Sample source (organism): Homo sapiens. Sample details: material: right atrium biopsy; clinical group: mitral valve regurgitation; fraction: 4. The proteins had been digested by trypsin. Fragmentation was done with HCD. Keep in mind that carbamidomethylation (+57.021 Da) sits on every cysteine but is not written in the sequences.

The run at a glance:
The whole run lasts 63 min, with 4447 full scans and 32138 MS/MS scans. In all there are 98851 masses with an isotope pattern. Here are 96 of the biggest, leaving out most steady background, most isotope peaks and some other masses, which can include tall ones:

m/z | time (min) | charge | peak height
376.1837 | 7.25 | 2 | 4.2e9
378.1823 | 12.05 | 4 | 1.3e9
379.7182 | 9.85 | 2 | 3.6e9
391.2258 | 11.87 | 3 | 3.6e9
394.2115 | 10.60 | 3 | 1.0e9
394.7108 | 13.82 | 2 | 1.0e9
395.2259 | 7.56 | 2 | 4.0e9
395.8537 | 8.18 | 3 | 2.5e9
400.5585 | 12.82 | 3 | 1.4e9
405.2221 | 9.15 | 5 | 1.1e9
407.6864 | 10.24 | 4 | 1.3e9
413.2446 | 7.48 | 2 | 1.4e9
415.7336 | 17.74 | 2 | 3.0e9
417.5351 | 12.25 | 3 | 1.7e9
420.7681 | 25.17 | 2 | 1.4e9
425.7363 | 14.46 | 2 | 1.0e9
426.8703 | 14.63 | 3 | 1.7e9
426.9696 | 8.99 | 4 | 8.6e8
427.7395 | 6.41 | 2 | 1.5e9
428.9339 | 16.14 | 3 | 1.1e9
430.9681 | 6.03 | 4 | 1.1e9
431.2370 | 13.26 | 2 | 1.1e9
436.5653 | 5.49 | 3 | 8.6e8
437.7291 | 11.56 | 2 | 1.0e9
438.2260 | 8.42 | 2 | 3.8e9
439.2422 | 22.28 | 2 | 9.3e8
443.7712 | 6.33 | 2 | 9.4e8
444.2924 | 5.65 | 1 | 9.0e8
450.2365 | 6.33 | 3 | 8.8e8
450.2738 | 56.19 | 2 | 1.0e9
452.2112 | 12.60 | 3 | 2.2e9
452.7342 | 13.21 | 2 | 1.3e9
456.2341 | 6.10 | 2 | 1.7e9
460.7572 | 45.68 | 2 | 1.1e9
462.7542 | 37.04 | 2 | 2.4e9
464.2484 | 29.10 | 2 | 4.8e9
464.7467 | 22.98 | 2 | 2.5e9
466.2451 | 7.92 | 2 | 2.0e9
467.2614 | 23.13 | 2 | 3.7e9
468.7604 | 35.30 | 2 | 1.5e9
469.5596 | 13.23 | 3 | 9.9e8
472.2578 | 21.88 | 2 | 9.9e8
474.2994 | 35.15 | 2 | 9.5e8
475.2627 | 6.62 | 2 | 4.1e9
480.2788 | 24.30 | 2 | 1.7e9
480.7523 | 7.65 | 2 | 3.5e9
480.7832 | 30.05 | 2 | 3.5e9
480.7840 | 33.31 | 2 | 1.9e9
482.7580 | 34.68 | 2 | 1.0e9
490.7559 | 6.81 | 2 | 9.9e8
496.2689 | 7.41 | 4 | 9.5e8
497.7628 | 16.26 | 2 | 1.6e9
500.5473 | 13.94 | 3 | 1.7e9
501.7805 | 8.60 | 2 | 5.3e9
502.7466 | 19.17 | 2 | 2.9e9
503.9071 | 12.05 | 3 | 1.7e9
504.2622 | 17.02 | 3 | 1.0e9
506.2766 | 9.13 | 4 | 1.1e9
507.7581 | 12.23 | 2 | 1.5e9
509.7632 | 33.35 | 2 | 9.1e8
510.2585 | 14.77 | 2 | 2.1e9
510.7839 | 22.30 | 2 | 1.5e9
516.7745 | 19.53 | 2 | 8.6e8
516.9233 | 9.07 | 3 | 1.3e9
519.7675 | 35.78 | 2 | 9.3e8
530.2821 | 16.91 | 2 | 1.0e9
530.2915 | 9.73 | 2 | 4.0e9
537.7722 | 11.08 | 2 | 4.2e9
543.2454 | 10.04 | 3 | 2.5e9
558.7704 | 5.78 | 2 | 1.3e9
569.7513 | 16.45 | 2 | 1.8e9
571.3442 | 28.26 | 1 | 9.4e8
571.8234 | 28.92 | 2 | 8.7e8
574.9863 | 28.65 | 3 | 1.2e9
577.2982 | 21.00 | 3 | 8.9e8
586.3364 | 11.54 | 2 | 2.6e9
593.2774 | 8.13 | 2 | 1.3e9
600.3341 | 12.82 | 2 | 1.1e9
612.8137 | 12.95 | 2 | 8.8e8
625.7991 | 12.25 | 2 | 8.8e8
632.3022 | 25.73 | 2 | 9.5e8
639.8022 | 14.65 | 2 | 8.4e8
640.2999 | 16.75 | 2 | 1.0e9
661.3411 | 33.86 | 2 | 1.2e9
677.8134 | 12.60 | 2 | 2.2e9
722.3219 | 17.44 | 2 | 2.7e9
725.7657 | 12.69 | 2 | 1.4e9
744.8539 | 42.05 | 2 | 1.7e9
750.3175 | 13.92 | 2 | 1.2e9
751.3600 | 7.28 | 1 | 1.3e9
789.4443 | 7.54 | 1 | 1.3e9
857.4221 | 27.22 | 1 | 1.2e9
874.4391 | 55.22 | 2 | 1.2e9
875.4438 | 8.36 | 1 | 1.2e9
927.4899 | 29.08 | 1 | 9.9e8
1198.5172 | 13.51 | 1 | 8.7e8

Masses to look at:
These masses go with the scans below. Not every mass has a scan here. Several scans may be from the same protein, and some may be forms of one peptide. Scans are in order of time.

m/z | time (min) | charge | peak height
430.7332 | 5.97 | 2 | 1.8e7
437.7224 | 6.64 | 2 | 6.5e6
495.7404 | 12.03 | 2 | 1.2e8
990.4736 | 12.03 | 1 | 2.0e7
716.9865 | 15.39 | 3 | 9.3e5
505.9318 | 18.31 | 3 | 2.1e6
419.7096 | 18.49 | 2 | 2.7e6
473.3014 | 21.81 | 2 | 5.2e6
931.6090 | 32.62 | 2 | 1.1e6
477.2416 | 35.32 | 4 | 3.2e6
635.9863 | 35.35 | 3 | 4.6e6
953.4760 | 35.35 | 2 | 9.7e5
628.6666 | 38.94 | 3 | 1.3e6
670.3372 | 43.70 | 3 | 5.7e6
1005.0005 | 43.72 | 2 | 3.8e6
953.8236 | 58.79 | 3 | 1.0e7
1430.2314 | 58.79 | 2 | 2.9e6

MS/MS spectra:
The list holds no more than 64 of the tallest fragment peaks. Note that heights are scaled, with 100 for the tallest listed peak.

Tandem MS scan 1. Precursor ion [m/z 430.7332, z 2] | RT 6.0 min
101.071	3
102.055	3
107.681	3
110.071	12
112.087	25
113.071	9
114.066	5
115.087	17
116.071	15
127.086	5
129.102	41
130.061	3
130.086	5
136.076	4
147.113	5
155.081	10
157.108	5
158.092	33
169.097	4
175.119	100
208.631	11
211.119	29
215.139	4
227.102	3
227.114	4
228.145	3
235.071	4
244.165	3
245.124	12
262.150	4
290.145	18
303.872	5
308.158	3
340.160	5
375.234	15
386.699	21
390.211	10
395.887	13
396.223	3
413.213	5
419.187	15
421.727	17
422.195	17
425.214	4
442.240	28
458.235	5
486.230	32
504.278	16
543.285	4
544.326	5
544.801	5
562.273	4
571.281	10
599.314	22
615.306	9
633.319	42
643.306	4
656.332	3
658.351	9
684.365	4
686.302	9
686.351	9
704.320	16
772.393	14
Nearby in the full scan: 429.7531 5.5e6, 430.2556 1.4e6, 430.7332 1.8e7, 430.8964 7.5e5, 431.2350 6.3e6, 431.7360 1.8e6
What each peak is:
- imm(E), 102.055
- imm(R-NH3), 112.087
- y1-H2O, 157.108
- y1-NH3, 158.092
- y1, 175.119
- b2-NH3, 211.119
- b2, 228.145
- y2-NH3, 245.124
- y2, 262.150
- y5-H2O^2, 308.158
- b3-NH3, 340.160
- y3, 375.234
- y6-NH3^2, 386.699
- parent-H2O^2, 421.727
- a4, 458.235
- b4, 486.230
- y4, 504.278
- b5, 599.314
- y5-H2O, 615.306
- y5, 633.319
- a6, 658.351
- b6, 686.351
- y6-NH3, 772.393
Interpretation: AREELSR, 0.99
From: Epidermal growth factor receptor substrate 15 (EPS15, P42566)

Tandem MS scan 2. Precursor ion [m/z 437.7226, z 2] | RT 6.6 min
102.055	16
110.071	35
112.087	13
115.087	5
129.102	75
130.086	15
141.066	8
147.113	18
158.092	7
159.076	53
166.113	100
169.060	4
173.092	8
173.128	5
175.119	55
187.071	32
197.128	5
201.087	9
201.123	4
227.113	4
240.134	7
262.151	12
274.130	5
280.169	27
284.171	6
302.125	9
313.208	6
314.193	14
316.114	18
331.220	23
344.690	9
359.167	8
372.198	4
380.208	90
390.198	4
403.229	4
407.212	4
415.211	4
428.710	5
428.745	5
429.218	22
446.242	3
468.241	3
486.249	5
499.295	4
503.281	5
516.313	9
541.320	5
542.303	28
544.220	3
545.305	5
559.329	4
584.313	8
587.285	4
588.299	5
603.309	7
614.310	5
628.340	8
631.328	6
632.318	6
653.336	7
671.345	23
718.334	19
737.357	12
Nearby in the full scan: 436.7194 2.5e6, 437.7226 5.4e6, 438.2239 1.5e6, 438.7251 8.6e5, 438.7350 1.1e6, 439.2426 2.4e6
What each peak is:
- imm(E), 102.055
- imm(R-NH3), 112.087
- y1-NH3, 158.092
- a2, 159.076
- b2-H2O, 169.060
- int. AE-CO, 173.092
- y1, 175.119
- b2, 187.071
- int. AE, 201.087
- y4^2, 280.169
- y2-H2O, 313.208
- y2-NH3, 314.193
- b3, 316.114
- y2, 331.220
- y5^2, 344.690
- y6^2, 380.208
- y3, 446.242
- y4-H2O, 541.320
- y4-NH3, 542.303
- b5, 544.220
- y4, 559.329
- y5-NH3, 671.345
Interpretation: DAELDRR, 0.99
From: Coiled-coil domain-containing protein 9B (CCDC9B, Q6ZUT6)

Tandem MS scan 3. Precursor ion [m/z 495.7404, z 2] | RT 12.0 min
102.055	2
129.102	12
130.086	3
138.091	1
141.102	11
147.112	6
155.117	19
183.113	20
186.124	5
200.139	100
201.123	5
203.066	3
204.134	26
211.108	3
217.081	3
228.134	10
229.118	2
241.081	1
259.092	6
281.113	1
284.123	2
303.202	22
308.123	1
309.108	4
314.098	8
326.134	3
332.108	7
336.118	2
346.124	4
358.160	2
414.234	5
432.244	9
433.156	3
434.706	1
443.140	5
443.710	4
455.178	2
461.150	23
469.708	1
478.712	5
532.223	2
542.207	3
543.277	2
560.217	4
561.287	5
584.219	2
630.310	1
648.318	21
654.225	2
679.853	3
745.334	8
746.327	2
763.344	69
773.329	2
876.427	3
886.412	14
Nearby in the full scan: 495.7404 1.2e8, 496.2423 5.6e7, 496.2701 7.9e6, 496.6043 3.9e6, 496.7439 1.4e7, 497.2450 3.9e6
What each peak is:
- imm(E), 102.055
- y1-H2O, 129.102
- y1-NH3, 130.086
- y1, 147.112
- y2-H2O, 186.124
- a2, 200.139
- int. ID-CO, 201.123
- int. DS, 203.066
- y2, 204.134
- b2-NH3, 211.108
- int. SE, 217.081
- b2, 228.134
- int. ID, 229.118
- int. EE-H2O, 241.081
- int. EE, 259.092
- y3, 303.202
- int. DSE-H2O, 314.098
- b3-NH3, 326.134
- int. DSE, 332.108
- int. SEE, 346.124
- int. EEV, 358.160
- y4-H2O, 414.234
- y4, 432.244
- int. DSEE, 461.150
- b5-NH3, 542.207
- y5-H2O, 543.277
- y5, 561.287
- y6-H2O, 630.310
- y6, 648.318
- y7-H2O, 745.334
- y7, 763.344
- y8, 876.427
Interpretation: NIDSEEVGK, 0.99
From: Collagen alpha-3(VI) chain (COL6A3, P12111)

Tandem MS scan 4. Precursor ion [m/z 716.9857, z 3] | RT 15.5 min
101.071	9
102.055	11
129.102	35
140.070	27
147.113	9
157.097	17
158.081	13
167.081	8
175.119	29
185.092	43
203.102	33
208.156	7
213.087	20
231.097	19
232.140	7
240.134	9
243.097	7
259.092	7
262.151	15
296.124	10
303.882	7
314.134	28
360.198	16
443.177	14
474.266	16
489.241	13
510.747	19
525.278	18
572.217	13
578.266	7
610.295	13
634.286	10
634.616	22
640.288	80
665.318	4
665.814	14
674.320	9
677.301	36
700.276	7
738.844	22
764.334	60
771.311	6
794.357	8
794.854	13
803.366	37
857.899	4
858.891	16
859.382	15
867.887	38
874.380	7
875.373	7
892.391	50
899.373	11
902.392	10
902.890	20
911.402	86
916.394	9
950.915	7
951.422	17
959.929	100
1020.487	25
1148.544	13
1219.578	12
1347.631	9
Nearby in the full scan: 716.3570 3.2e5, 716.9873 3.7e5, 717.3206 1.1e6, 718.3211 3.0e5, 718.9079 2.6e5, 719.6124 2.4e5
What each peak is:
- imm(Q), 101.071
- a1, 102.055
- int. PS-CO, 157.097
- int. PS-H2O, 167.081
- y1, 175.119
- int. PS, 185.092
- a2, 203.102
- b2-H2O, 213.087
- b2, 231.097
- y2, 232.140
- int. EE, 259.092
- int. PSE-H2O, 296.124
- int. PSE, 314.134
- y3, 360.198
- int. PSEE, 443.177
- y4, 489.241
- y9^2, 510.747
- int. PSEEE, 572.217
- y11^2, 610.295
- y17^3, 640.288
- y12-H2O^2, 665.318
- y12-NH3^2, 665.814
- y12^2, 674.320
- y6, 677.301
- int. PSEEEQ, 700.276
- y13^2, 738.844
- y7, 764.334
- y14-H2O^2, 794.357
- y14-NH3^2, 794.854
- y14^2, 803.366
- y15^2, 867.887
- y8-H2O, 874.380
- y8-NH3, 875.373
- y8, 892.391
- y16-H2O^2, 902.392
- y16-NH3^2, 902.890
- y16^2, 911.402
- y17-NH3^2, 951.422
- y17^2, 959.929
- y9, 1020.487
- y10, 1148.544
- y11, 1219.578
- y12, 1347.631
Interpretation: ETPSEEEQAQKQSGMEQGR, 0.99
From: Coiled-coil domain-containing protein 9B (CCDC9B, Q6ZUT6)

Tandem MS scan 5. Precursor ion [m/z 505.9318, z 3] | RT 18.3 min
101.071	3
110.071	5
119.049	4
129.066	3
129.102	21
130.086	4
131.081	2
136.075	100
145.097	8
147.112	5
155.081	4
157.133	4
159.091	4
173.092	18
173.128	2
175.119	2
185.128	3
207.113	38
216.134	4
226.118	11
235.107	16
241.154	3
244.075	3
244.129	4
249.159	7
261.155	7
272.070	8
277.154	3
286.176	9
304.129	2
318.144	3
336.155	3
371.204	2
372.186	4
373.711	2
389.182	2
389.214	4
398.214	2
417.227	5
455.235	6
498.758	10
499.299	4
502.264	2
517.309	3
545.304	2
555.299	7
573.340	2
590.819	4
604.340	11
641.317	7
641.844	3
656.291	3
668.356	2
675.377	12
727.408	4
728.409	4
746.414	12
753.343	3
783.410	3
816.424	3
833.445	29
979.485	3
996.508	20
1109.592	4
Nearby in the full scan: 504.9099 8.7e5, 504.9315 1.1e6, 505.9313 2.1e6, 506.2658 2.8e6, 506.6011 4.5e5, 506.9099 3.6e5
What each peak is:
- imm(Q), 101.071
- y1-H2O, 129.102
- y1-NH3, 130.086
- y2^2, 131.081
- imm(Y), 136.075
- int. AT-CO, 145.097
- y1, 147.112
- int. AT-H2O, 155.081
- int. AL-CO, 157.133
- int. AT, 173.092
- int. AL, 185.128
- a2, 207.113
- int. SK, 216.134
- b2, 235.107
- y2-NH3, 244.129
- int. LY-CO, 249.159
- y2, 261.155
- int. LY, 277.154
- int. TAL, 286.176
- b3-H2O, 318.144
- b3, 336.155
- y3-H2O, 371.204
- y3-NH3, 372.186
- y7^2, 373.711
- b4-H2O, 389.182
- y3, 389.214
- y8^2, 417.227
- y9^2, 498.758
- y4-H2O, 499.299
- b5-H2O, 502.264
- y4, 517.309
- y10^2, 555.299
- y11^2, 590.819
- y5, 604.340
- y6, 675.377
- y7-H2O, 728.409
- y7, 746.414
- y8-NH3, 816.424
- y8, 833.445
- y9-NH3, 979.485
- y9, 996.508
- y10, 1109.592
Interpretation: YATALYSAASKQNK, 0.99
From: ATP synthase peripheral stalk subunit OSCP, mitochondrial (ATP5PO, P48047)

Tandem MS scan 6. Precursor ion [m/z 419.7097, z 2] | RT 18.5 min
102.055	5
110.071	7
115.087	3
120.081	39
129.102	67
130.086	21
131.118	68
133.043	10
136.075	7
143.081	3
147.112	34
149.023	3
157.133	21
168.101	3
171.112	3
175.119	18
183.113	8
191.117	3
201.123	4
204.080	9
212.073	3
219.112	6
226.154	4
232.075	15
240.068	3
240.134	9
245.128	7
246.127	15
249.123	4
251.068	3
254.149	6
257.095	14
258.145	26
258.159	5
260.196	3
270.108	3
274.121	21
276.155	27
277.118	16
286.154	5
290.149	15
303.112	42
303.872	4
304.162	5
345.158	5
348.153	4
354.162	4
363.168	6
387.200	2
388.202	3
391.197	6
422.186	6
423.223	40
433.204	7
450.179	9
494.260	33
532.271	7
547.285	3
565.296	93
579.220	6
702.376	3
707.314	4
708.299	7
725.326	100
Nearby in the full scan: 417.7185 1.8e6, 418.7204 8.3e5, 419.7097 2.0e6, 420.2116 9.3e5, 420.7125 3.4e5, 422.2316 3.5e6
What each peak is:
- imm(E), 102.055
- int. AA-CO, 115.087
- imm(F), 120.081
- y1-H2O, 129.102
- y1-NH3, 130.086
- imm(C(cam)), 133.043
- int. AA, 143.081
- y1, 147.112
- int. AF-CO, 191.117
- int. CA-CO, 204.080
- int. AF, 219.112
- int. CA, 232.075
- a2, 246.127
- int. FE-CO, 249.123
- y2-H2O, 258.145
- b2, 274.121
- y2, 276.155
- int. FE, 277.118
- int. AAF, 290.149
- int. CAA, 303.112
- b3, 345.158
- int. AFE, 348.153
- y6-H2O^2, 354.162
- y6^2, 363.168
- y3, 423.223
- int. CAAF, 450.179
- y4, 494.260
- y5-H2O, 547.285
- y5, 565.296
- y6-H2O, 707.314
- y6-NH3, 708.299
- y6, 725.326
Interpretation: LCAAFEK, 0.99
From: Unconventional myosin-XVIIIb (MYO18B, Q8IUG5)

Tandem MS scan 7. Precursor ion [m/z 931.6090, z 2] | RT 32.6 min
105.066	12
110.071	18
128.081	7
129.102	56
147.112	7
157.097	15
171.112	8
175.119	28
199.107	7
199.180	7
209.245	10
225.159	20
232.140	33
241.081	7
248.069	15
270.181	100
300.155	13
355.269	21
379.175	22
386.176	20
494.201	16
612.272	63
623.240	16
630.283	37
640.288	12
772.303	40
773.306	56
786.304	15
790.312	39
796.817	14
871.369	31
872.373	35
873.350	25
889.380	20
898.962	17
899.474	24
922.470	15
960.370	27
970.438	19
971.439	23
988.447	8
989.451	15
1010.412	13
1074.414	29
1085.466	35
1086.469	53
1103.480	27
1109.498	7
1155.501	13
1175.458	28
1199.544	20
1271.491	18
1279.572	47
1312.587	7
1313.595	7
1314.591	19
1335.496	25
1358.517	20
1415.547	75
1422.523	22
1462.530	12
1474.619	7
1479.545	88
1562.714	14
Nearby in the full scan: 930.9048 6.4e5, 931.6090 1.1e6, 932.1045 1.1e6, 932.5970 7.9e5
What each peak is: none made
Interpretation: no confident match
A peptide near this m/z would explain some peaks: VGLIGSCTNSSYEDM(ox)GR, 2+, precursor 931.41. Ions: b2 157.097, y1 175.119, y2 232.140, b3 270.181, y3 379.175, y4 494.201, y6 786.304, y8 960.370, y9 1074.414, y10 1175.458, y11 1335.496, y12 1422.523, y13 1479.545

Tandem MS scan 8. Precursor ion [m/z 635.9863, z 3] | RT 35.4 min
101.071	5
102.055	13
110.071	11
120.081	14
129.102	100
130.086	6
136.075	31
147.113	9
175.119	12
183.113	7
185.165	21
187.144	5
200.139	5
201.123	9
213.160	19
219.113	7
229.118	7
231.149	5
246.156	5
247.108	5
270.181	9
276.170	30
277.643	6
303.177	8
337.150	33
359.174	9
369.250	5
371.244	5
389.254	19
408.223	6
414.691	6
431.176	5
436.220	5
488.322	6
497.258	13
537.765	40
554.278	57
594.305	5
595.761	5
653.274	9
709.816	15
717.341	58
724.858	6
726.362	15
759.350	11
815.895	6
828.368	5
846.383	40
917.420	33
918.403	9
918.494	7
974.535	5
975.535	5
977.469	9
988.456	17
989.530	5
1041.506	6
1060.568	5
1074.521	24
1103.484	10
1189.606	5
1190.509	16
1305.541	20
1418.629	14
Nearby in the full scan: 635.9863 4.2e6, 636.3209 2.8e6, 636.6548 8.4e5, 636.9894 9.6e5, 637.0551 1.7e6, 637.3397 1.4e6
What each peak is:
- imm(Q), 101.071
- imm(E), 102.055
- imm(H), 110.071
- imm(F), 120.081
- imm(Y), 136.075
- y1, 175.119
- int. IV-CO, 185.165
- int. LD-CO, 201.123
- int. IV, 213.160
- int. LD, 229.118
- b2, 276.170
- y5^2, 277.643
- y2, 303.177
- y6^2, 359.174
- b3-H2O, 371.244
- b3, 389.254
- y7-H2O^2, 414.691
- int. LDSD, 431.176
- b4, 488.322
- y4, 497.258
- y5, 554.278
- y11^2, 595.761
- y12^2, 653.274
- y13^2, 709.816
- y6, 717.341
- b14-H2O^2, 724.858
- y14^2, 759.350
- y15^2, 815.895
- y7-H2O, 828.368
- y7, 846.383
- y8, 917.420
- b8, 918.494
- y9, 988.456
- b9, 989.530
- b10, 1060.568
- y10, 1103.484
- b11, 1189.606
- y11, 1190.509
- y12, 1305.541
- y13, 1418.629
Interpretation: FKIVLDSDAAEYGGHQR, 0.99
From: 1,4-alpha-glucan-branching enzyme (GBE1, Q04446)

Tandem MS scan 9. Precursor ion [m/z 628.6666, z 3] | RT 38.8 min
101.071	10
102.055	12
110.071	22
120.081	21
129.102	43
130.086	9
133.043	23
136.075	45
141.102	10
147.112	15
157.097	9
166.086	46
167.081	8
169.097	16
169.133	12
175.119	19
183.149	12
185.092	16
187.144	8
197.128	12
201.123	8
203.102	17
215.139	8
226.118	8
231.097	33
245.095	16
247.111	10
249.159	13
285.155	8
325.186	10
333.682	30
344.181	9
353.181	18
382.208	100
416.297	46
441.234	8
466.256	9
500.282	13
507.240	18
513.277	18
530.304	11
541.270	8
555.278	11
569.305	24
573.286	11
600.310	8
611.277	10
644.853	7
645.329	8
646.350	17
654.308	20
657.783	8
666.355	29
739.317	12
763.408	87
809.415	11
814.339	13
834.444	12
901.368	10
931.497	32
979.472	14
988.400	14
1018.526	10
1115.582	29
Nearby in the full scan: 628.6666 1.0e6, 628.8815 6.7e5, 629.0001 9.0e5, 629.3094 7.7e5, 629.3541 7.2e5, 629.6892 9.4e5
What each peak is:
- imm(E), 102.055
- y1, 175.119
- a2, 203.102
- b2, 231.097
- y5^2, 285.155
- y6^2, 333.682
- b3, 344.181
- int. PSPA, 353.181
- y7^2, 382.208
- y9^2, 466.256
- b6-H2O, 555.278
- y5, 569.305
- b6, 573.286
- y6, 666.355
- y7, 763.408
- y8, 834.444
- y9, 931.497
- y10, 1018.526
- y11, 1115.582
Interpretation: TELASAPVPSPAPPPEAPR, 0.99
From: Synaptopodin 2-like protein (SYNPO2L, Q9H987)

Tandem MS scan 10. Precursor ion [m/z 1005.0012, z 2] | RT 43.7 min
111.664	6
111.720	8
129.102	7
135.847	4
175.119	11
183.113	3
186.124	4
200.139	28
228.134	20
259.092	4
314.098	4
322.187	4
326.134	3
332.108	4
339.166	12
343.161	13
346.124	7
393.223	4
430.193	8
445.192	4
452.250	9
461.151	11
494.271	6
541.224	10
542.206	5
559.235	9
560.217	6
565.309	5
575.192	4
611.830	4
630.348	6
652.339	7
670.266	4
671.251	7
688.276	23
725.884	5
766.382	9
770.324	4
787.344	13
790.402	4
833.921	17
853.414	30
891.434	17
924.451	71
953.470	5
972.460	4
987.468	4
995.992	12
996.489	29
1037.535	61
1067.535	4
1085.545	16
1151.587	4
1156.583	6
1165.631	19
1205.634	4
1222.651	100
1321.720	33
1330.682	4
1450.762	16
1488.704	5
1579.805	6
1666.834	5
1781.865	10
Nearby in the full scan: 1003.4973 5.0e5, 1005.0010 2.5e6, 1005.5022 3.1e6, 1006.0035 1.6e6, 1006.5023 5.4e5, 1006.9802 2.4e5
Relative to scan 3, this peptide measures about 1018.52 Da heavier. The peaks in common include that scan's b2. Moved by the same mass: scan 3's y1 to 1165.631 (y11 here), y2 to 1222.651 (y12 here), y3 to 1321.720 (y13 here), y4 to 1450.762 (y14 here), y5 to 1579.805 (y15 here).
What each peak is:
- y1, 175.119
- int. GK, 186.124
- a2, 200.139
- b2, 228.134
- int. EE, 259.092
- int. DSE-H2O, 314.098
- y2, 322.187
- b3-NH3, 326.134
- int. DSE, 332.108
- b3, 343.161
- int. SEE, 346.124
- y3, 393.223
- b4, 430.193
- int. IDSE, 445.192
- int. DSEE, 461.151
- y4, 494.271
- b5-H2O, 541.224
- b5-NH3, 542.206
- b5, 559.235
- y5, 565.309
- y12^2, 611.830
- y6, 652.339
- b6-H2O, 670.266
- b6-NH3, 671.251
- b6, 688.276
- y14^2, 725.884
- y7, 766.382
- b7-NH3, 770.324
- b7, 787.344
- y15^2, 790.402
- y16^2, 833.921
- y8, 853.414
- y17^2, 891.434
- y9, 924.451
- b9, 972.460
- parent-H2O^2, 995.992
- parent-NH3^2, 996.489
- y10, 1037.535
- b10-H2O, 1067.535
- b10, 1085.545
- b11, 1156.583
- y11, 1165.631
- y12-NH3, 1205.634
- y12, 1222.651
- y13, 1321.720
- y14, 1450.762
- y15, 1579.805
- y16, 1666.834
- y17, 1781.865
Interpretation: NIDSEEVGKIASNSATAFR, 0.99
From: Collagen alpha-3(VI) chain (COL6A3, P12111)

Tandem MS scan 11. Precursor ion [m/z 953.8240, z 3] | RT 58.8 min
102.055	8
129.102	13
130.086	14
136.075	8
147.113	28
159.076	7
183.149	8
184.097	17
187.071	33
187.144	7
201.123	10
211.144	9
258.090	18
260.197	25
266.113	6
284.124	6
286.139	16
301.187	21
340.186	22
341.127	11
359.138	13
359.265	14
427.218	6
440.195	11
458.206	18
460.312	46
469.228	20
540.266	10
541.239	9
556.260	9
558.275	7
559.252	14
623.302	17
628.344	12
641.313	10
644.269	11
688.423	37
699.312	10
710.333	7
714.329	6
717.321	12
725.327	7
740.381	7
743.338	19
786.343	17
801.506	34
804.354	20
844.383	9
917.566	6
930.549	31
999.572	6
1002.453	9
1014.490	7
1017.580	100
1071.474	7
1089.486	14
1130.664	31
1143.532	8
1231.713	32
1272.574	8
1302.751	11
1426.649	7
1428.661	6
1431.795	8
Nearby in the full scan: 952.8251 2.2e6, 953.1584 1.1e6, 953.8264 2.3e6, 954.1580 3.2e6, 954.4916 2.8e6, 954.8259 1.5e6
What each peak is:
- imm(E), 102.055
- y1-H2O, 129.102
- y1-NH3, 130.086
- y1, 147.113
- a2, 159.076
- int. PL-CO, 183.149
- b2, 187.071
- int. TV, 201.123
- int. PL, 211.144
- int. PC, 258.090
- y2, 260.197
- b3, 286.139
- int. PLE, 340.186
- int. PCT-H2O, 341.127
- int. PCT, 359.138
- y3, 359.265
- int. SPLE, 427.218
- int. VPCT, 458.206
- y4, 460.312
- int. PLEE, 469.228
- int. PLEEA, 540.266
- int. SELK(succ), 558.275
- int. PCTVT, 559.252
- int. PLEEAT, 641.313
- b6, 644.269
- y5, 688.423
- b7-H2O, 725.327
- b7, 743.338
- y6, 801.506
- b8, 844.383
- y7, 930.549
- y8-H2O, 999.572
- b10, 1002.453
- y8, 1017.580
- b11-H2O, 1071.474
- b11, 1089.486
- y9, 1130.664
- y10, 1231.713
- y11, 1302.751
- b14, 1428.661
- y12, 1431.795
Interpretation: GEVPCTVTSASPLEEATLSELK(succ)TVLK, 0.90
From: ATP synthase peripheral stalk subunit OSCP, mitochondrial (ATP5PO, P48047)

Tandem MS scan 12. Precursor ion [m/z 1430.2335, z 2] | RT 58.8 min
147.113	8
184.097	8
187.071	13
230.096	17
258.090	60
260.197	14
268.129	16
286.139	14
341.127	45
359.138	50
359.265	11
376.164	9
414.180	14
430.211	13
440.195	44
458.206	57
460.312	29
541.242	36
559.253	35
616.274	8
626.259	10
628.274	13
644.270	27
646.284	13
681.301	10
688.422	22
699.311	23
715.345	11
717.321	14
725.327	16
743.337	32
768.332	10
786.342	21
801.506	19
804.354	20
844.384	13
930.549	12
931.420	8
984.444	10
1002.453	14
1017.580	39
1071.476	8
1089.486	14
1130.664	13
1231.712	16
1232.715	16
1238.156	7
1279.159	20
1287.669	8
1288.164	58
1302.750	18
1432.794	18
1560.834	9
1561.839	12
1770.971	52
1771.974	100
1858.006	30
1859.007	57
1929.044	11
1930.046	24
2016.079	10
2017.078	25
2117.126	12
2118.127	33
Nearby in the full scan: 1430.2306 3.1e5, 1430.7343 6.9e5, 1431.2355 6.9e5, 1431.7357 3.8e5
The same neutral mass as scan 11, in a different charge state and at about the same time. The peaks in common include scan 11's y4, y5, y6, y7, y8, y9, y10 and y11.
What each peak is:
- y1, 147.113
- b2, 187.071
- y2, 260.197
- b3-H2O, 268.129
- b3, 286.139
- int. PCT-H2O, 341.127
- int. PCT, 359.138
- y3, 359.265
- int. VPCT, 458.206
- y4, 460.312
- int. PCTVT, 559.253
- a6, 616.274
- b6-H2O, 626.259
- b6, 644.270
- int. PCTVTS, 646.284
- y5, 688.422
- a7, 715.345
- b7-H2O, 725.327
- b7, 743.337
- y6, 801.506
- b8, 844.384
- y7, 930.549
- b9, 931.420
- b10-H2O, 984.444
- b10, 1002.453
- y8, 1017.580
- b11-H2O, 1071.476
- b11, 1089.486
- y9, 1130.664
- y10, 1231.712
- y10 M+1, 1232.715
- y23-NH3^2, 1279.159
- y23^2, 1287.669
- y11, 1302.750
- y13, 1560.834
- y13 M+1, 1561.839
- y15, 1770.971
- y15 M+1, 1771.974
- y16, 1858.006
- y16 M+1, 1859.007
- y17, 1929.044
- y18, 2016.079
- y19, 2117.126
Interpretation: GEVPCTVTSASPLEEATLSELK(succ)TVLK, 0.90
From: ATP synthase peripheral stalk subunit OSCP, mitochondrial (ATP5PO, P48047)

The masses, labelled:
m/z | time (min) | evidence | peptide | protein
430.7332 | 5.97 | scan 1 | AREELSR | EPS15
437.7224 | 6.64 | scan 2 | DAELDRR | CCDC9B
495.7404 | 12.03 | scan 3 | NIDSEEVGK | COL6A3
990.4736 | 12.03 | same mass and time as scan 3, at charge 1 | NIDSEEVGK | COL6A3
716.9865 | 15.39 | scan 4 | ETPSEEEQAQKQSGMEQGR | CCDC9B
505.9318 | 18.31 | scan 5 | YATALYSAASKQNK | ATP5PO
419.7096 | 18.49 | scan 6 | LCAAFEK | MYO18B
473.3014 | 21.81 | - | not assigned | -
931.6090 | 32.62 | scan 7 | not assigned | -
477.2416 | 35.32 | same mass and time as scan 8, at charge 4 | FKIVLDSDAAEYGGHQR | GBE1
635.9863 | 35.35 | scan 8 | FKIVLDSDAAEYGGHQR | GBE1
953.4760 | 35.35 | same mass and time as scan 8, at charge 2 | FKIVLDSDAAEYGGHQR | GBE1
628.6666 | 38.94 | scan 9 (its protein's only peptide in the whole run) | TELASAPVPSPAPPPEAPR | SYNPO2L (rests on one peptide)
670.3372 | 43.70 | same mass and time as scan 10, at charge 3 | NIDSEEVGKIASNSATAFR | COL6A3
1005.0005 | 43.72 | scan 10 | NIDSEEVGKIASNSATAFR | COL6A3
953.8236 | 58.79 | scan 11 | GEVPCTVTSASPLEEATLSELK(succ)TVLK | ATP5PO
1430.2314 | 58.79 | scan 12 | GEVPCTVTSASPLEEATLSELK(succ)TVLK | ATP5PO

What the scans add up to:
- Scans 2 and 4: 2 peptides of Coiled-coil domain-containing protein 9B (CCDC9B, Q6ZUT6). These scans cover residues 63-69 and 361-379 of its 534 residues.
- Scans 3 and 10: 2 peptides of Collagen alpha-3(VI) chain (COL6A3, P12111). These scans cover residues 1780-1798 of its 3177 residues.
- Scans 5, 11 and 12: 2 peptides of ATP synthase peripheral stalk subunit OSCP, mitochondrial (ATP5PO, P48047). These scans cover residues 41-54 and 137-162 of its 213 residues.